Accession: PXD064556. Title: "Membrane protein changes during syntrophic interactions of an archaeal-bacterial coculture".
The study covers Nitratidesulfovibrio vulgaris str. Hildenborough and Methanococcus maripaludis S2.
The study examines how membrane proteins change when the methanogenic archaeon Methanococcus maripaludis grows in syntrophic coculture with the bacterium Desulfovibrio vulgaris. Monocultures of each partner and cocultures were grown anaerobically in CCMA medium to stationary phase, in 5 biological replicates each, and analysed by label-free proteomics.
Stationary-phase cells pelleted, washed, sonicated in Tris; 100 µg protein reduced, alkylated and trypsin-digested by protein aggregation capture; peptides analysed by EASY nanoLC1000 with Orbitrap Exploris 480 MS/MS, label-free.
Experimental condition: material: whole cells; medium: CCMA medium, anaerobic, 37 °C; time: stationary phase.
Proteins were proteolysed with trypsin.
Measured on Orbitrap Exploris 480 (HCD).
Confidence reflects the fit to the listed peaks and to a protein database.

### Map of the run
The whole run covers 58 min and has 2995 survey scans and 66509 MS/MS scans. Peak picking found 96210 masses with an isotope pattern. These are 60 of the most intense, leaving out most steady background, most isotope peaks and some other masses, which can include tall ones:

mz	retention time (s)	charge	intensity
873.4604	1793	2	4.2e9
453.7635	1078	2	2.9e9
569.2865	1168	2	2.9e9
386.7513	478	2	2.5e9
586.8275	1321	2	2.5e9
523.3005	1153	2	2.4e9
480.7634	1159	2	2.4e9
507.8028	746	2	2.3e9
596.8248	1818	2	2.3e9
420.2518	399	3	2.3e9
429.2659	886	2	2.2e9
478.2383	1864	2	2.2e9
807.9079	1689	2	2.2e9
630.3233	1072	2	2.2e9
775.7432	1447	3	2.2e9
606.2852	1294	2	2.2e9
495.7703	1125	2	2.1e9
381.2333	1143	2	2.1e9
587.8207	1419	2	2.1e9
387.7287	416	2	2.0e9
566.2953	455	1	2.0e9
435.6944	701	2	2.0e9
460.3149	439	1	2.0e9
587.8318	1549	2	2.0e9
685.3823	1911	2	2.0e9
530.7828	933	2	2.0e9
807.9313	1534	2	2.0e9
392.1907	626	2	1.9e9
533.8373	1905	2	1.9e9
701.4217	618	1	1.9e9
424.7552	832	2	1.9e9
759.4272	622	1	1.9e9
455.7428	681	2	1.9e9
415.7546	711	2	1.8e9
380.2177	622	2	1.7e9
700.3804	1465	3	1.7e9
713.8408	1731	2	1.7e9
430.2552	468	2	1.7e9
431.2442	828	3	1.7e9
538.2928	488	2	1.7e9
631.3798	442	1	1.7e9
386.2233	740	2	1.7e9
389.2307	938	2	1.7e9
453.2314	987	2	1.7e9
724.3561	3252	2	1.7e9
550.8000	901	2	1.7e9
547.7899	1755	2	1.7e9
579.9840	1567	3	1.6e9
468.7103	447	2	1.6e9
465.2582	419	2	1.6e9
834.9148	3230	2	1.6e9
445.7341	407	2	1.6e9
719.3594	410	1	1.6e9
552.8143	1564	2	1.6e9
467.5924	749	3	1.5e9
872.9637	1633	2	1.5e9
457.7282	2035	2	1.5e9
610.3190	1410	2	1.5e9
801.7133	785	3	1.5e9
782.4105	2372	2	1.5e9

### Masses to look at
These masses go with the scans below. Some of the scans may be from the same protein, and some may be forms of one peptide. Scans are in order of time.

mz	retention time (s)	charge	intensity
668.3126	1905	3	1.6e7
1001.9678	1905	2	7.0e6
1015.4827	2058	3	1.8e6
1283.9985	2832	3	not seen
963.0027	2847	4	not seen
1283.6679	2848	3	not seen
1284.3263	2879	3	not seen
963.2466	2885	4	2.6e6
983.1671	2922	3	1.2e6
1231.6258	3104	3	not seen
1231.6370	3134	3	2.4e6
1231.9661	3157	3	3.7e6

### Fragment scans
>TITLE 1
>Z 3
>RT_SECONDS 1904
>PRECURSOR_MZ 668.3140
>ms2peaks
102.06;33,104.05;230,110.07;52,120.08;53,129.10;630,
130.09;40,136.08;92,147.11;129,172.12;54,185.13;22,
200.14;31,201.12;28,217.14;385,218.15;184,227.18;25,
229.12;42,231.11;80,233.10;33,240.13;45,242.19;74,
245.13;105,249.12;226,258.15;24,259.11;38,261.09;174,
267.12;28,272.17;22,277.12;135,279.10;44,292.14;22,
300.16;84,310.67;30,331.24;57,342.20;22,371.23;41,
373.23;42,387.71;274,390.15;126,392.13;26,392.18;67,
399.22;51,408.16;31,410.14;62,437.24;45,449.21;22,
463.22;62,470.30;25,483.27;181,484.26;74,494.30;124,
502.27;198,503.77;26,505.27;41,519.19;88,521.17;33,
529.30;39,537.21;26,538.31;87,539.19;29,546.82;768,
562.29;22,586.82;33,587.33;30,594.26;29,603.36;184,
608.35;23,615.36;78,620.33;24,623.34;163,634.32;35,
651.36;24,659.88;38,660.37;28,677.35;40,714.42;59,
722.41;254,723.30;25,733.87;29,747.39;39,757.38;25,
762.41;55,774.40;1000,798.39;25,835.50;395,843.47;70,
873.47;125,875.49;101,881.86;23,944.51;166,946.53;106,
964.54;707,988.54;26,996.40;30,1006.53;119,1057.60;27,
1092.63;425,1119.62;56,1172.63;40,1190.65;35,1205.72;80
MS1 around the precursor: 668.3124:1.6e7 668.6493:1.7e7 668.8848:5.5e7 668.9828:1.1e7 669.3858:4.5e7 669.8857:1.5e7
Assignments: y7 (774.40), y7++ (387.71), imm. M (104.05), a2 (249.12), y4 (483.27), y9 (944.51), b2 (277.12), b3-H2O (390.15), y8 (873.47), imm. Y (136.08), b4-H2O (519.19), int(DIA) (300.16), int(YDI) (392.18), int(MYD) (410.14), int(YDIA) (463.22), imm. F (120.08), imm. H (110.07), int(DIAV) (399.22), y8++ (437.24), y11 (1172.63), y6 (677.35), y10++ (529.30), b2-H2O (259.11), y11++ (586.82), a1 (102.06), b3 (408.16), y5++ (310.67), y13++ (733.87), int(EMYD) (539.19), y10 (1057.60), int(MEM) (392.13), b4 (537.21), y7-NH3 (757.38), y14++ (798.39), y5 (620.33), y2 (272.17), int(PGH) (292.14)
Candidate peptides:
* EFMEMYDIAVPGHPNPR, probability 99%
Source protein: Hydrogenase, CooU subunit, putative (DVU_2290, Q729Q9, Nitratidesulfovibrio vulgaris)
Probable second peptide in the scan: MLKELVEYIAK/2 at m/z 668.89, with y1 (147.11), y2 (218.15), b2 (245.13), y3 (331.24), b3 (373.23), y4 (494.30), b4 (502.27), b5 (615.36), y5 (623.34), b6 (714.42), y6 (722.41), y7 (835.50), b7 (843.47), y8 (964.54), b8 (1006.53), y9 (1092.63), b9 (1119.62), y10 (1205.72)

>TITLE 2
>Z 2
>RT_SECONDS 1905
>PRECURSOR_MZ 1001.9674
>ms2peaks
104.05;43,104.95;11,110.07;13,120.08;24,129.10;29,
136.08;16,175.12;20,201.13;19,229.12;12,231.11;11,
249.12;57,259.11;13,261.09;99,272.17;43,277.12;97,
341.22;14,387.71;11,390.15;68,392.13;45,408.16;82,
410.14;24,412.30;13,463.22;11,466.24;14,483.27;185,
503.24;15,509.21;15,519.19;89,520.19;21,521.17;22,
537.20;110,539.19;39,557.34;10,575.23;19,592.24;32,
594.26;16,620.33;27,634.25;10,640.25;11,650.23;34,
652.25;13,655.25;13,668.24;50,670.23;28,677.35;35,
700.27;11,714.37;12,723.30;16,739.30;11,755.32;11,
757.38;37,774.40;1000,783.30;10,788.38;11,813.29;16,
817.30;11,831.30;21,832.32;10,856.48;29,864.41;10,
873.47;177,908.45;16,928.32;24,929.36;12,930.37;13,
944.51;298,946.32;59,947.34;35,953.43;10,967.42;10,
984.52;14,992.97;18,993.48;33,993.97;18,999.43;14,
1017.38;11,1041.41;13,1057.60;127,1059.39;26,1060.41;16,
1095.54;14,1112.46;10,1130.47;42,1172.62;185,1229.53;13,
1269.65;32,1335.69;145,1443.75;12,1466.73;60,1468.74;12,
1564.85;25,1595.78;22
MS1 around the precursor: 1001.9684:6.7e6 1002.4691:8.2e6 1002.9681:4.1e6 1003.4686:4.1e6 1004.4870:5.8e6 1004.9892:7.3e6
Same neutral mass as scan 1, at another charge and at about the same time. Shared peaks include scan 1's y4, y5, y6, y7, y8, y9, y10 and y11.
Assignments: y7 (774.40), y9 (944.51), y11 (1172.62), y4 (483.27), y8 (873.47), y12 (1335.69), y10 (1057.60), b4 (537.20), int(ME) (261.09), b2 (277.12), b4-H2O (519.19), b3 (408.16), b3-H2O (390.15), y13 (1466.73), a2 (249.12), b5 (668.24), int(MEM) (392.13), imm. M (104.05), y2 (272.17), b9 (1130.47), y7-NH3 (757.38), y6 (677.35), b5-H2O (650.23), y5 (620.33), int(MYD) (410.14), b7-H2O (928.32), imm. F (120.08), y14 (1595.78), y1 (175.12), int(DI-CO) (201.13), p-H2O++ (992.97), imm. Y (136.08), a4 (509.21), int(PGHPN) (503.24), y4-NH3 (466.24), b10 (1229.53), b2-H2O (259.11), imm. H (110.07), b8-H2O (1041.41), int(DI) (229.12), a5 (640.25), int(YDIA) (463.22)
Candidate peptides:
* EFMEMYDIAVPGHPNPR, probability 99%
Source protein: Hydrogenase, CooU subunit, putative (DVU_2290, Q729Q9, Nitratidesulfovibrio vulgaris)

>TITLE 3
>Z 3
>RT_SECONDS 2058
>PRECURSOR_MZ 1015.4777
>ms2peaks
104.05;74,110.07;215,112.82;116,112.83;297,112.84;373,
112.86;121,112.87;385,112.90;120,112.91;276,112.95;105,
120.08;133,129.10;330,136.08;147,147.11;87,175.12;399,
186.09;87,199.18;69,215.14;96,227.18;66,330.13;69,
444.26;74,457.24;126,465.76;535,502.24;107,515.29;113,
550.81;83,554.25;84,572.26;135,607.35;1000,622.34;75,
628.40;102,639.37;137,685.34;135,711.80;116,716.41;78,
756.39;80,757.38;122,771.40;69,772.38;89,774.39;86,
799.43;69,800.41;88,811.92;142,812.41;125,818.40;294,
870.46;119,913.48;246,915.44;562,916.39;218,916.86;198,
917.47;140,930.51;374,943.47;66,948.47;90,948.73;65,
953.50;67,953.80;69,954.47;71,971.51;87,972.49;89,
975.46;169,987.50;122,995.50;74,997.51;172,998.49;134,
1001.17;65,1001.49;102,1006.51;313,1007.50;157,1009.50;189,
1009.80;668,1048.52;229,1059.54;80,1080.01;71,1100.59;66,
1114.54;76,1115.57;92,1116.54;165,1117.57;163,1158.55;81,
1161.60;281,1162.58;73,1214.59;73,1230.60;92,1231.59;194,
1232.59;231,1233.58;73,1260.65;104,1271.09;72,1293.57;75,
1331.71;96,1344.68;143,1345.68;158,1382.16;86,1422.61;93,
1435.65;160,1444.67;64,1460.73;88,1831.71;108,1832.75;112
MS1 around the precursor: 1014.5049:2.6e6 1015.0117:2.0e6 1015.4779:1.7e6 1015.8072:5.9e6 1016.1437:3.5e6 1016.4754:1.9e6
Assignments: y11++ (607.35), p-NH3+++ (1009.80), y22+++ (915.44), y8++ (465.76), y1 (175.12), y8 (930.51), y8-NH3 (913.48), imm. H (110.07), b24++ (1435.65), imm. Y (136.08), y14++ (811.92), y5 (639.37), imm. F (120.08), y8-NH3++ (457.24), b11++ (711.80), y9++ (515.29), b14 (1831.71), b2 (186.09), y10++ (550.81), y5-NH3 (622.34), imm. M (104.05), y21-NH3++ (1271.09), y18++ (1080.01), y10 (1100.59)
Candidate peptides:
* NADWNEREFMEMYDIAVPGHPNPRR, probability 90%
Source protein: Hydrogenase, CooU subunit, putative (DVU_2290, Q729Q9, Nitratidesulfovibrio vulgaris)

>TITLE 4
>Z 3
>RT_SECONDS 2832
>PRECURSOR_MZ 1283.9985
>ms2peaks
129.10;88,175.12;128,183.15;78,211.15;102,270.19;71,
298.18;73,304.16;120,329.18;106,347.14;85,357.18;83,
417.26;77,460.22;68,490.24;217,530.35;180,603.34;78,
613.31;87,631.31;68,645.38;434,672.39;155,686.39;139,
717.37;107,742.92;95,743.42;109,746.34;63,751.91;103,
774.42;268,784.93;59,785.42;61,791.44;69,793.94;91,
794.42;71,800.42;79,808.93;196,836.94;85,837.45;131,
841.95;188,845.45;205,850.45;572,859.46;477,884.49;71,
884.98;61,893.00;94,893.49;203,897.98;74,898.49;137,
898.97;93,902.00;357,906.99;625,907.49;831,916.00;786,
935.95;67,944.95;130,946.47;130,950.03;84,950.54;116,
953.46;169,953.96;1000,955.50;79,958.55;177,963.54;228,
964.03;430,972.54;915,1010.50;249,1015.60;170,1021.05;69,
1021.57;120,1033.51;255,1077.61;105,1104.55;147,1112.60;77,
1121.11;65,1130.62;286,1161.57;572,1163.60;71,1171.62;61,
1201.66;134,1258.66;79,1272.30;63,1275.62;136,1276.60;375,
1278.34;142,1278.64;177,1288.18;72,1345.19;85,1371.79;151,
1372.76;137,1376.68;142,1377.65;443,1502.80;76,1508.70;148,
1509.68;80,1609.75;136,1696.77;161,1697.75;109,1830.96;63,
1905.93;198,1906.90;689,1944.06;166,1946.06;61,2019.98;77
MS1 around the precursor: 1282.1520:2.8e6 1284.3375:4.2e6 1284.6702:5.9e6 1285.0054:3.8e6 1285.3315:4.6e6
Assignments: y17++ (953.96), b17++ (972.54), b16-NH3++ (907.49), b16++ (916.00), y17 (1906.90), b16-H2O++ (906.99), b15-H2O++ (850.45), y10 (1161.57), b15++ (859.46), y12 (1377.65), b5 (645.38), b17-NH3++ (964.03), y11 (1276.60), b9 (1130.62), b6 (774.42), y8 (1033.51), y18++ (1010.50), b17-H2O++ (963.54), y3 (490.24), b14++ (808.93), b4 (530.35), b8 (1015.60), b17 (1944.06), y15 (1696.77), b12 (1371.79), y13 (1508.70), y9 (1104.55), b12++ (686.39), y14 (1609.75), b10 (1201.66), y17-H2O++ (944.95), y7 (946.47), y1 (175.12), y2 (304.16), y5 (717.37), int(NTI) (329.18), b19++ (1077.61), b13++ (751.91), int(IP) (211.15), int(MNT) (347.14), b24++ (1345.19), int(LDAG) (357.18), b14-NH3++ (800.42), int(IP-CO) (183.15), y4 (603.34), y18 (2019.98), b3 (417.26), b9-H2O (1112.60), b13 (1502.80), int(PLS) (298.18), b2 (270.19), b18++ (1021.05), int(IMNT) (460.22), b20++ (1121.11), b16 (1830.96), y13-NH3++ (746.34)
Candidate peptides:
* RLFLDEKLDAGIMNTIIPLSTMTN[Deamidated]GASTQNLWER, probability 95%
Source protein: Hydrogenase, CooU subunit, putative (DVU_2290, Q729Q9, Nitratidesulfovibrio vulgaris)

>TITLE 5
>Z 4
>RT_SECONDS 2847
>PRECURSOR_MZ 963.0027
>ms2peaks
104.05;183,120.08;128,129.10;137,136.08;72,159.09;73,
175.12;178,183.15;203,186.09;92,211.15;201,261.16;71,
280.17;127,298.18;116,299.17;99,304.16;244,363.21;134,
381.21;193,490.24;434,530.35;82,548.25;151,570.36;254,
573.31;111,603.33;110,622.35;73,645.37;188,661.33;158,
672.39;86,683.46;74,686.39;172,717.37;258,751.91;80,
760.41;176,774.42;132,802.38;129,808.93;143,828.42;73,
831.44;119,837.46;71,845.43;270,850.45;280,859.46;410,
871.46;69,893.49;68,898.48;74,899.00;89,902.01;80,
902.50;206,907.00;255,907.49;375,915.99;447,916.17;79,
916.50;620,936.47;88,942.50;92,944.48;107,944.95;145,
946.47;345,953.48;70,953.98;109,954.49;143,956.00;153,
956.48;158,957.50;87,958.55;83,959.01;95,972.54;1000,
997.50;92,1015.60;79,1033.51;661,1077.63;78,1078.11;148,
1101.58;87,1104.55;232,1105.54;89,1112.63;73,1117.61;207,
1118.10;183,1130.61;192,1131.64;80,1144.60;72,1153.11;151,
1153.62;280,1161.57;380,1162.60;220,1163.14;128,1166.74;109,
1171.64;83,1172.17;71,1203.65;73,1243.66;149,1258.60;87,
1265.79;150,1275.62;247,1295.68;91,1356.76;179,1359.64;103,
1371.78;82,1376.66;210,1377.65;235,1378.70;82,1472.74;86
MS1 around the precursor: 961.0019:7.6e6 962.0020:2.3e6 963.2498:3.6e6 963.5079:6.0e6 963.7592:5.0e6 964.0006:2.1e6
Relative to scan 4, the neutral mass is about 0.99 Da lighter. Recurring here: that scan's y2, y3, y4, y5, y7, y8, y9 and y10. Shifted by that mass: scan 4's y11 to 1275.62, y12 to 1376.66.
Assignments: b17++ (972.54), y8 (1033.51), y3 (490.24), b15++ (859.46), y10 (1161.57), b16-H2O++ iso1 (907.49), y7 (946.47), b15-H2O++ (850.45), y6 (845.43), y5 (717.37), b16-H2O++ (907.00), y11 (1275.62), y2 (304.16), y9 (1104.55), y12 (1376.66), int(IP-CO) (183.15), int(IP) (211.15), b5 (645.37), imm. M (104.05), y1 (175.12), b12++ (686.39), y17-NH3++ (944.95), b14++ (808.93), b6 (774.42), imm. F (120.08), b21-NH3++ (1163.14), int(PLS-H2O) (280.17), int(PLS) (298.18), b15+++ (573.31), y4 (603.33), y12-NH3 (1359.64), y11-NH3 (1258.60), b21++ (1171.64), b4 (530.35), b12 (1371.78), b13++ (751.91), b8 (1015.60), imm. W (159.09)
Candidate peptides:
* RLFLDEKLDAGIMNTIIPLSTMTNGASTQNLWER, probability 99%
Source protein: Hydrogenase, CooU subunit, putative (DVU_2290, Q729Q9, Nitratidesulfovibrio vulgaris)

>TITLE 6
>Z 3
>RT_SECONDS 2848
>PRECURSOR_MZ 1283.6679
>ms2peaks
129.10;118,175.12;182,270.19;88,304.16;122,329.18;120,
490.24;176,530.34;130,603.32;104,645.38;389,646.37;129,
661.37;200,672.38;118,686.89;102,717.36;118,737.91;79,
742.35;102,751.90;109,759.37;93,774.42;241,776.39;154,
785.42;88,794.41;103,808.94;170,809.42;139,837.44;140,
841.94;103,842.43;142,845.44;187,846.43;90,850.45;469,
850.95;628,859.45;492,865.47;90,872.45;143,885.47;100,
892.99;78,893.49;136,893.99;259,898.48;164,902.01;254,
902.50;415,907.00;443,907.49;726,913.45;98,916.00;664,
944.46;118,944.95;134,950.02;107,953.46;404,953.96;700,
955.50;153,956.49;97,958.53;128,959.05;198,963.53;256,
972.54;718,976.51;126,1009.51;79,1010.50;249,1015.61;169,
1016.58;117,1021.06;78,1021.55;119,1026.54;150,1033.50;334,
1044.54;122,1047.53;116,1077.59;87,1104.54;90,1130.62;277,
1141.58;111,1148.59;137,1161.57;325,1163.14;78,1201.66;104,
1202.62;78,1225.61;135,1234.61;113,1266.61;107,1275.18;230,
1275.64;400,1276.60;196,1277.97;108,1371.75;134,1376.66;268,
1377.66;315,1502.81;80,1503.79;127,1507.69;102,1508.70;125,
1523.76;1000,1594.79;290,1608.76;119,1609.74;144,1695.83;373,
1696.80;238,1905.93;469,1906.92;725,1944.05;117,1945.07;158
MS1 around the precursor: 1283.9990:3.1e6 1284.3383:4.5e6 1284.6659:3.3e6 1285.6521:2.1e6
The same neutral mass as scan 5, at another charge and at about the same time. Recurring here: that scan's y2, y3, y4, y5, y8, y9, y10 and y12.
Assignments: b16-NH3++ (907.49), y17 iso1 (1906.92), b17++ (972.54), y17++ iso1 (953.96), b16++ (916.00), b15-NH3++ (850.95), b15++ (859.45), b15-H2O++ (850.45), y17 (1905.93), b16-H2O++ (907.00), b7 (902.50), y17++ (953.46), b5 (645.38), y8 (1033.50), y10 (1161.57), y12 iso1 (1377.66), b9 (1130.62), y12 (1376.66), b17-H2O++ (963.53), b6 (774.42), y1 (175.12), y3 (490.24), b14++ (808.94), b8 (1015.61), b17 iso1 (1945.07), b12 (1371.75), y17-NH3++ (944.95), b4 (530.34), y13 iso1 (1508.70), y2 (304.16), int(NTI) (329.18), y14 (1608.76), y5 (717.36), y17-H2O++ (944.46), b17 (1944.05), b13++ (751.90), p-NH3+++ (1277.97), y4 (603.32), b10 (1201.66), y13 (1507.69), b7-NH3 (885.47), y9 (1104.54), b2 (270.19), b19++ (1077.59), b13 (1502.81), b18++ (1021.06), b21-NH3++ (1163.14)
Candidate peptides:
* RLFLDEKLDAGIMNTIIPLSTMTNGASTQNLWER, probability 99%
Source protein: Hydrogenase, CooU subunit, putative (DVU_2290, Q729Q9, Nitratidesulfovibrio vulgaris)

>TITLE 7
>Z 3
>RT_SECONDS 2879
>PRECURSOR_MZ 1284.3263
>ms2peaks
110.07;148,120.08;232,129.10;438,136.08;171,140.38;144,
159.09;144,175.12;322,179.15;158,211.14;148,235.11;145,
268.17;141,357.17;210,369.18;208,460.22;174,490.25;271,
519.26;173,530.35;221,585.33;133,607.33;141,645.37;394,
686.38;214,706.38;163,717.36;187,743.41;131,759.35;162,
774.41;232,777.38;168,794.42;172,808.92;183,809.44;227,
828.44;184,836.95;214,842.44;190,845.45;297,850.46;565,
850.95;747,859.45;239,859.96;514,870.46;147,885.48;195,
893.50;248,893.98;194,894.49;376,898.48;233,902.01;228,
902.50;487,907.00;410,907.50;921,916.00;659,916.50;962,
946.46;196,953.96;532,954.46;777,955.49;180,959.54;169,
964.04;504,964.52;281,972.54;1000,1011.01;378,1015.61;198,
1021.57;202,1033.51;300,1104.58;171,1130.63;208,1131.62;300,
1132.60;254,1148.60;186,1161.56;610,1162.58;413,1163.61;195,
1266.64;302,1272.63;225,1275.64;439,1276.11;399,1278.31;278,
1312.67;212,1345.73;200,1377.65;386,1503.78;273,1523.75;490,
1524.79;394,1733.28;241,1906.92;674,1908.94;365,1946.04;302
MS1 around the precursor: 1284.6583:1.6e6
Assignments: b17++ (972.54), b16++ iso1 (916.50), b16-NH3++ (907.50), y17++ iso1 (954.46), b15-NH3++ (850.95), y17 (1906.92), b16++ (916.00), y10 (1161.56), b15-H2O++ (850.46), y17++ (953.96), b15++ iso1 (859.96), b17-NH3++ (964.04), b7 (902.50), b16-H2O++ (907.00), b5 (645.37), y12 (1377.65), y1 (175.12), y8 (1033.51), p-NH3+++ (1278.31), y3 (490.25), b15++ (859.45), imm. F (120.08), b6 (774.41), b4 (530.35), b12++ (686.38), b9 (1130.63), b8 (1015.61), y7 (946.46), b7-NH3 (885.48), y5 (717.36), b14++ (808.92), int(IMNT) (460.22), int(IP) (211.14), imm. W (159.09), y4-H2O (585.33)
Candidate peptides:
* RLFLDEKLDAGIMNTIIPLSTMTN[Deamidated]GASTQNLWER at M+1, probability 90%
Source protein: Hydrogenase, CooU subunit, putative (DVU_2290, Q729Q9, Nitratidesulfovibrio vulgaris)

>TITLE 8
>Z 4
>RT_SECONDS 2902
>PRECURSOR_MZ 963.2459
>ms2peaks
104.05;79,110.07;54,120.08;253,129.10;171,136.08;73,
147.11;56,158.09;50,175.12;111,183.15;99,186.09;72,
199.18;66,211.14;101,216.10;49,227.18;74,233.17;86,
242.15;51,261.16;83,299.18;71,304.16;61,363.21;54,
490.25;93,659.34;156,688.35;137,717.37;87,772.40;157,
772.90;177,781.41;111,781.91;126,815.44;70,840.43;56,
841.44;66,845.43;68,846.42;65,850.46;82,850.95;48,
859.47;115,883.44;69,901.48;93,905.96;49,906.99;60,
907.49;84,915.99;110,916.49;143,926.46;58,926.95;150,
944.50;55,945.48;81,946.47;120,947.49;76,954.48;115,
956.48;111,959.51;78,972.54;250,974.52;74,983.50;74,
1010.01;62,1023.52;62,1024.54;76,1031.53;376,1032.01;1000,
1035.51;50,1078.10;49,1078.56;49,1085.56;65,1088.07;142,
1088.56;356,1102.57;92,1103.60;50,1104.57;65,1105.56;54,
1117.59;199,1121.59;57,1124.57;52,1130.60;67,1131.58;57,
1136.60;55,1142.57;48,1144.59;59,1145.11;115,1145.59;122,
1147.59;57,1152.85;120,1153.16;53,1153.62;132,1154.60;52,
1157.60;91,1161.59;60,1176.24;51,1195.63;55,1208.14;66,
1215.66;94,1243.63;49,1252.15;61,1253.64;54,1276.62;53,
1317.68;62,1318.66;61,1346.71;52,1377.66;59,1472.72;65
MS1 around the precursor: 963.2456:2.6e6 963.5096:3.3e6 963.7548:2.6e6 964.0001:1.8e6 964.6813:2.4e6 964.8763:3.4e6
Assignments: imm. F (120.08), b17++ (972.54), b16++ iso1 (916.49), y7 (946.47), b15++ (859.47), y1 (175.12), b16++ (915.99), y3 (490.25), y5 (717.37), b16-NH3++ (907.49), b15-H2O++ (850.46), imm. M (104.05), y6 (845.43), y2 (304.16), b16-H2O++ (906.99), y10 (1161.59), y12 (1377.66), y11 (1276.62), y1-NH3 (158.09), b15-NH3++ (850.95)
Candidate peptides:
* RLFLDEKLDAGIMNTIIPLSTMTN[Deamidated]GASTQNLWER, probability 30%
* RLFLDEKLDAGIMN[Deamidated]TIIPLSTMTNGASTQNLWER, probability 5%
Source protein: Hydrogenase, CooU subunit, putative (DVU_2290, Q729Q9, Nitratidesulfovibrio vulgaris), if the peptide is right

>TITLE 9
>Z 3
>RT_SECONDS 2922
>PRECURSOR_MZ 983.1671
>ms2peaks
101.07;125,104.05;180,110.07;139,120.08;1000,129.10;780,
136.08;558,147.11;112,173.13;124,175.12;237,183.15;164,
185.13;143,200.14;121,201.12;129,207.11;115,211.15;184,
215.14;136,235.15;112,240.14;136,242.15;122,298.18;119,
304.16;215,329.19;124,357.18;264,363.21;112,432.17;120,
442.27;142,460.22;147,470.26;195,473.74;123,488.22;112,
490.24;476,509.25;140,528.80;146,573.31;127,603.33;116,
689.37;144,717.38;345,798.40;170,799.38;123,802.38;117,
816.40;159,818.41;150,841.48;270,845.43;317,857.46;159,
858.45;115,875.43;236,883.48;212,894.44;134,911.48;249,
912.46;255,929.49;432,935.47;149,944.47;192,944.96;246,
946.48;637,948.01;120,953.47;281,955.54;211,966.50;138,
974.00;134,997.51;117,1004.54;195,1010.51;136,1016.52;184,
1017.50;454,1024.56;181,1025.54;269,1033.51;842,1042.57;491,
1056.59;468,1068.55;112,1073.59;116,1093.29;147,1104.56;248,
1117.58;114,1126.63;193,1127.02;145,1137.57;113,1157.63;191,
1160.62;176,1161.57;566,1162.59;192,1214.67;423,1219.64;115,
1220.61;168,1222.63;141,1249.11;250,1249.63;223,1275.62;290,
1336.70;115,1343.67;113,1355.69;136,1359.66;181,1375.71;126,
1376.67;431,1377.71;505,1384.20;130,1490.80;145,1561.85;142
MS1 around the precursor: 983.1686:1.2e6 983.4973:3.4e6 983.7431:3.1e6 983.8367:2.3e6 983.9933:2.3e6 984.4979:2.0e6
Compared with scan 5, this peptide measures about 901.50 Da lighter. The peaks in common include that scan's y5, y6, y7, y8, y9, y10, y11 and y12.
Assignments: y8 (1033.51), y7 (946.48), y10 (1161.57), b10 (1042.57), y3 (490.24), b9 (929.49), y12 (1376.67), y5 (717.38), y6 (845.43), y11 (1275.62), y17++ (953.47), b10-NH3 (1025.54), b4 (357.18), b9-NH3 (912.46), b9-H2O (911.48), y9 (1104.56), y17-NH3++ (944.96), y1 (175.12), y2 (304.16), b5 (470.26), y17-H2O++ (944.47), b10-H2O (1024.56), y12-NH3 (1359.66), imm. M (104.05), b8-H2O (798.40), b8 (816.40), int(IMNT) (460.22), a5 (442.27), a2 (201.12), imm. Q (101.07), a4 (329.19), y7++ (473.74), b8-NH3 (799.38), int(PLS) (298.18), y4 (603.33)
Candidate peptides:
* LDAGIMNTIIPLSTMTNGASTQNLWER, probability 99%
Source protein: Hydrogenase, CooU subunit, putative (DVU_2290, Q729Q9, Nitratidesulfovibrio vulgaris)
Probable second peptide in the scan: AGLKEGNFGAAFGNVDENMLEGFALYGTPEEVVEKVK/4 at m/z 983.25, with y1 (147.11), b3 (242.15), b11 (1016.52), y11 (1214.67), b13 (1220.61), y14 (1561.85)

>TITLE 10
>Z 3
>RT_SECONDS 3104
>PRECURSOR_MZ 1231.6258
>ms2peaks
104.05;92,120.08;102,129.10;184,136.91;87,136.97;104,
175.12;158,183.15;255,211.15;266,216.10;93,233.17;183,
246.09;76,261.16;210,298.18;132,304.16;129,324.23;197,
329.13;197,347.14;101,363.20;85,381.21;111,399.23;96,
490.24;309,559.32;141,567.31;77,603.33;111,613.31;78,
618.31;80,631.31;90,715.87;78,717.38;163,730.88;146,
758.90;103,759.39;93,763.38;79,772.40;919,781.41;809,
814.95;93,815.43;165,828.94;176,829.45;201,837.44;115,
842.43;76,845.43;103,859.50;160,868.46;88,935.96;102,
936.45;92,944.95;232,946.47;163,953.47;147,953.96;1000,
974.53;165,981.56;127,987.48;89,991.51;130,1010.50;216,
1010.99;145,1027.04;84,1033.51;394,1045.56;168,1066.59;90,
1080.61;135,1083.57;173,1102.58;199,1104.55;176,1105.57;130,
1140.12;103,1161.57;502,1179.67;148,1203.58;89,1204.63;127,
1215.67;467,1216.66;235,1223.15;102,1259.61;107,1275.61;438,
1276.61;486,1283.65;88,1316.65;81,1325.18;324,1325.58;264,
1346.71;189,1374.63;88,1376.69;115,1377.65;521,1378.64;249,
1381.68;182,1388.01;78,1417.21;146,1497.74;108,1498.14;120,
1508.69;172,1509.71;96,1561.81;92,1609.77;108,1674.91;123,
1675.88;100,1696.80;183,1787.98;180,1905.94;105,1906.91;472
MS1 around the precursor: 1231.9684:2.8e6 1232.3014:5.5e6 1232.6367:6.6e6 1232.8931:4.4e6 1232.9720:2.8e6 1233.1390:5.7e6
Against scan 5, this peptide measures about 156.13 Da lighter. The peaks in common include that scan's y4, y5, y6, y7, y8, y9, y10 and y11. Shifted by that mass, divided by the ion's charge: that scan's b12 to 1215.67 (b11 here), b14++ to 730.88 (b13++ here), b15++ to 781.41 (b14++ here).
Assignments: b14-H2O++ (772.40), b14++ (781.41), y10 (1161.57), y11 iso1 (1276.61), b11 (1215.67), y11 (1275.61), y8 (1033.51), y3 (490.24), int(IP) (211.15), int(IP-CO) (183.15), y17-NH3++ (944.95), b2 (261.16), b15-H2O++ iso1 (829.45), b10 (1102.58), int(IIP) (324.23), int(MNT-H2O) (329.13), b12 (1346.71), a2 (233.17), b16 (1787.98), b15-H2O++ (828.94), y9 (1104.55), b9 (1045.56), b8 (974.53), y5 (717.38), y7 (946.47), b7 (859.50), y1 (175.12), y17++ (953.47), b13++ (730.88), int(PLS) (298.18), y2 (304.16), b15 (1674.91), y4 (603.33), y17 (1905.94), y6 (845.43), imm. F (120.08), int(MNT) (347.14), int(PLST) (399.23), int(NT) (216.10), imm. M (104.05), b14 (1561.81), int(PLSTMT) (631.31), b5 (618.31), int(MN) (246.09)
Candidate peptides:
* LFLDEKLDAGIMNTIIPLSTMTNGASTQNLWER, probability 90%
Source protein: Hydrogenase, CooU subunit, putative (DVU_2290, Q729Q9, Nitratidesulfovibrio vulgaris)

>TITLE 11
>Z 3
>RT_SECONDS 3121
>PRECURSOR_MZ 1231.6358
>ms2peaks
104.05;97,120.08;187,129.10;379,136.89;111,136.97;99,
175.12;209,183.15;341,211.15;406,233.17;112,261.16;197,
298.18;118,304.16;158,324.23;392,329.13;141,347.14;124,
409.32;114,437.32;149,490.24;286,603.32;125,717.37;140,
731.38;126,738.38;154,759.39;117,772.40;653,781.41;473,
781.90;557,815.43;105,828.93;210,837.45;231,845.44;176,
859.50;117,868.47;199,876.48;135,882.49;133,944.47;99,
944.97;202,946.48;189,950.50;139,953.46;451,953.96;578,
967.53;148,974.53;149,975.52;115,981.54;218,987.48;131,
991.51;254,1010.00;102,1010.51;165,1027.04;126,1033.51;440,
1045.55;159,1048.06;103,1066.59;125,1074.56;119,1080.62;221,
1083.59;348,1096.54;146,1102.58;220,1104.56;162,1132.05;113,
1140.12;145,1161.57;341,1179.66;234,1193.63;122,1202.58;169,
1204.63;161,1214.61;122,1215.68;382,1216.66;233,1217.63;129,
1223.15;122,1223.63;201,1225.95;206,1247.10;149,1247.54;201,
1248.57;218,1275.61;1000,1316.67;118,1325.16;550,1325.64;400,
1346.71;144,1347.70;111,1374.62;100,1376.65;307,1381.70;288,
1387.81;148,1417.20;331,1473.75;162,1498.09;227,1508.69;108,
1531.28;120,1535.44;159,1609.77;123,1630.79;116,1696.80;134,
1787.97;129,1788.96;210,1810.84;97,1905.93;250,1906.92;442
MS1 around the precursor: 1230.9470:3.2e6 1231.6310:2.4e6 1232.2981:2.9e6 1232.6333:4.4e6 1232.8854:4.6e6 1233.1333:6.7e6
Same precursor as scan 10 and at about the same time. Recurring here: scan 10's y6, y7, y8, y9, y10, y11, y17 and y17++.
Assignments: y11 (1275.61), b14-H2O++ (772.40), y17++ iso1 (953.96), b14++ iso1 (781.90), b14++ (781.41), y17++ (953.46), y8 (1033.51), int(IIP) (324.23), b11 (1215.68), y10 (1161.57), y12 (1376.65), y3 (490.24), y17 (1905.93), b10 (1102.58), b16 iso1 (1788.96), b15-H2O++ (828.93), y1 (175.12), p-NH3+++ (1225.95), y17-H2O++ iso1 (944.97), b2 (261.16), y7 (946.48), imm. F (120.08), y6 (845.44), y18++ iso1 (1010.51), y9 (1104.56), b9 (1045.55), y2 (304.16), b8 (974.53), int(IIPL) (437.32), b12 (1346.71), int(MNT-H2O) (329.13), y5 (717.37), b16 (1787.97), y4 (603.32), int(MNT) (347.14), int(PLS) (298.18), b7 (859.50), a2 (233.17), y18++ (1010.00), y17-H2O++ (944.47), imm. M (104.05)
Candidate peptides:
* LFLDEKLDAGIMNTIIPLSTMTNGASTQNLWER, probability 99%
Source protein: Hydrogenase, CooU subunit, putative (DVU_2290, Q729Q9, Nitratidesulfovibrio vulgaris)

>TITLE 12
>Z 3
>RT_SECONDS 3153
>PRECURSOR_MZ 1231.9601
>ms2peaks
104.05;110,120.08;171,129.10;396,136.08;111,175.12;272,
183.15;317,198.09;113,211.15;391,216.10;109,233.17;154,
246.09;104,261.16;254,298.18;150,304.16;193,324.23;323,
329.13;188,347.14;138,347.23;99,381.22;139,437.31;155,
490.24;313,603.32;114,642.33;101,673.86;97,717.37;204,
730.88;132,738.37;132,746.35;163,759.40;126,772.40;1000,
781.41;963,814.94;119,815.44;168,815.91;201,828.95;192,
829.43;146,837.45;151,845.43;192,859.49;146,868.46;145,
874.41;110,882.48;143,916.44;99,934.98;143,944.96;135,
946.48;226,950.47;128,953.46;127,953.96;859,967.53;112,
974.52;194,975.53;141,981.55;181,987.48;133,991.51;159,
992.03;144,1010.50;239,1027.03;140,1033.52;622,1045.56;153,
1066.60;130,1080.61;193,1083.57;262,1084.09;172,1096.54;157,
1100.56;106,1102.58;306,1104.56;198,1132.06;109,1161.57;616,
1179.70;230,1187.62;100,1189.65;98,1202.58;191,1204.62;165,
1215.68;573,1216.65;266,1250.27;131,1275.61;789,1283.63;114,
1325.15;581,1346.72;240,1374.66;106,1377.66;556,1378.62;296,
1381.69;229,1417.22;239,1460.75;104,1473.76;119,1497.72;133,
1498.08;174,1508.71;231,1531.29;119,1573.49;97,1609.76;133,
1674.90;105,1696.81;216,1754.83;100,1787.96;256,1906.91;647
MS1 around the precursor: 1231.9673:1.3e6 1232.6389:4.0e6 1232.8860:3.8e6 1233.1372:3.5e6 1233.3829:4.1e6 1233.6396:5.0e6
Assignments: b14-H2O++ (772.40), b14++ (781.41), y17++ (953.96), y17 (1906.91), y8 (1033.52), y10 (1161.57), y24++ (1325.15), b11 (1215.68), y12 (1377.66), int(IP) (211.15), int(IIP) (324.23), int(IP-CO) (183.15), y3 (490.24), b10 (1102.58), y1 (175.12), b16 (1787.96), b2 (261.16), b12 (1346.72), y18++ (1010.50), y13 (1508.71), y7 (946.48), y5 (717.37), y9 (1104.56), b8 (974.52), y2 (304.16), b15-H2O++ (828.95), y6 (845.43), int(MNT-H2O) (329.13), imm. F (120.08), y13-NH3++ (746.35), int(IIPL) (437.31), a2 (233.17), b9 (1045.56), int(PLS) (298.18), b7 (859.49), b15-NH3++ (829.43), int(MNT) (347.14), y17-H2O++ (944.96), y14 (1609.76), b13++ (730.88), y4 (603.32), int(NT-H2O) (198.09), imm. M (104.05), int(NT) (216.10), b15 (1674.90), int(MN) (246.09), b13 (1460.75), b12++ (673.86)
Candidate peptides:
* LFLDEKLDAGIMNTIIPLSTMTN[Deamidated]GASTQNLWER, probability 45%
Source protein: Hydrogenase, CooU subunit, putative (DVU_2290, Q729Q9, Nitratidesulfovibrio vulgaris), if the peptide is right

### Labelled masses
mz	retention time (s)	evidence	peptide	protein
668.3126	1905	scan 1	EFMEMYDIAVPGHPNPR	Hydrogenase, CooU subunit, putative (Q729Q9)
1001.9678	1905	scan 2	EFMEMYDIAVPGHPNPR	Hydrogenase, CooU subunit, putative (Q729Q9)
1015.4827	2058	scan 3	NADWNEREFMEMYDIAVPGHPNPRR	Hydrogenase, CooU subunit, putative (Q729Q9)
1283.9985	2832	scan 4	RLFLDEKLDAGIMNTIIPLSTMTN[Deamidated]GASTQNLWER	Hydrogenase, CooU subunit, putative (Q729Q9)
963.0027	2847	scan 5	RLFLDEKLDAGIMNTIIPLSTMTNGASTQNLWER	Hydrogenase, CooU subunit, putative (Q729Q9)
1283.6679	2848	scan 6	RLFLDEKLDAGIMNTIIPLSTMTNGASTQNLWER	Hydrogenase, CooU subunit, putative (Q729Q9)
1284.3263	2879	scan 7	RLFLDEKLDAGIMNTIIPLSTMTN[Deamidated]GASTQNLWER at M+1	Hydrogenase, CooU subunit, putative (Q729Q9)
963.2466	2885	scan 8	RLFLDEKLDAGIMNTIIPLSTMTN[Deamidated]GASTQNLWER (only a guess)	Hydrogenase, CooU subunit, putative (Q729Q9), if the peptide is right
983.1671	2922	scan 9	LDAGIMNTIIPLSTMTNGASTQNLWER	Hydrogenase, CooU subunit, putative (Q729Q9)
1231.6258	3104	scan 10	LFLDEKLDAGIMNTIIPLSTMTNGASTQNLWER	Hydrogenase, CooU subunit, putative (Q729Q9)
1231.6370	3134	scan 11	LFLDEKLDAGIMNTIIPLSTMTNGASTQNLWER	Hydrogenase, CooU subunit, putative (Q729Q9)
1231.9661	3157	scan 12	LFLDEKLDAGIMNTIIPLSTMTN[Deamidated]GASTQNLWER (only a guess)	Hydrogenase, CooU subunit, putative (Q729Q9), if the peptide is right

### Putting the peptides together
- Scans 1, 2, 3, 4, 5, 6, 7, 9, 10 and 11: 5 peptides of Hydrogenase, CooU subunit, putative (DVU_2290, Q729Q9, Nitratidesulfovibrio vulgaris). These scans cover residues 111-168 of its 178 residues. Scans 8 and 12 may belong here too.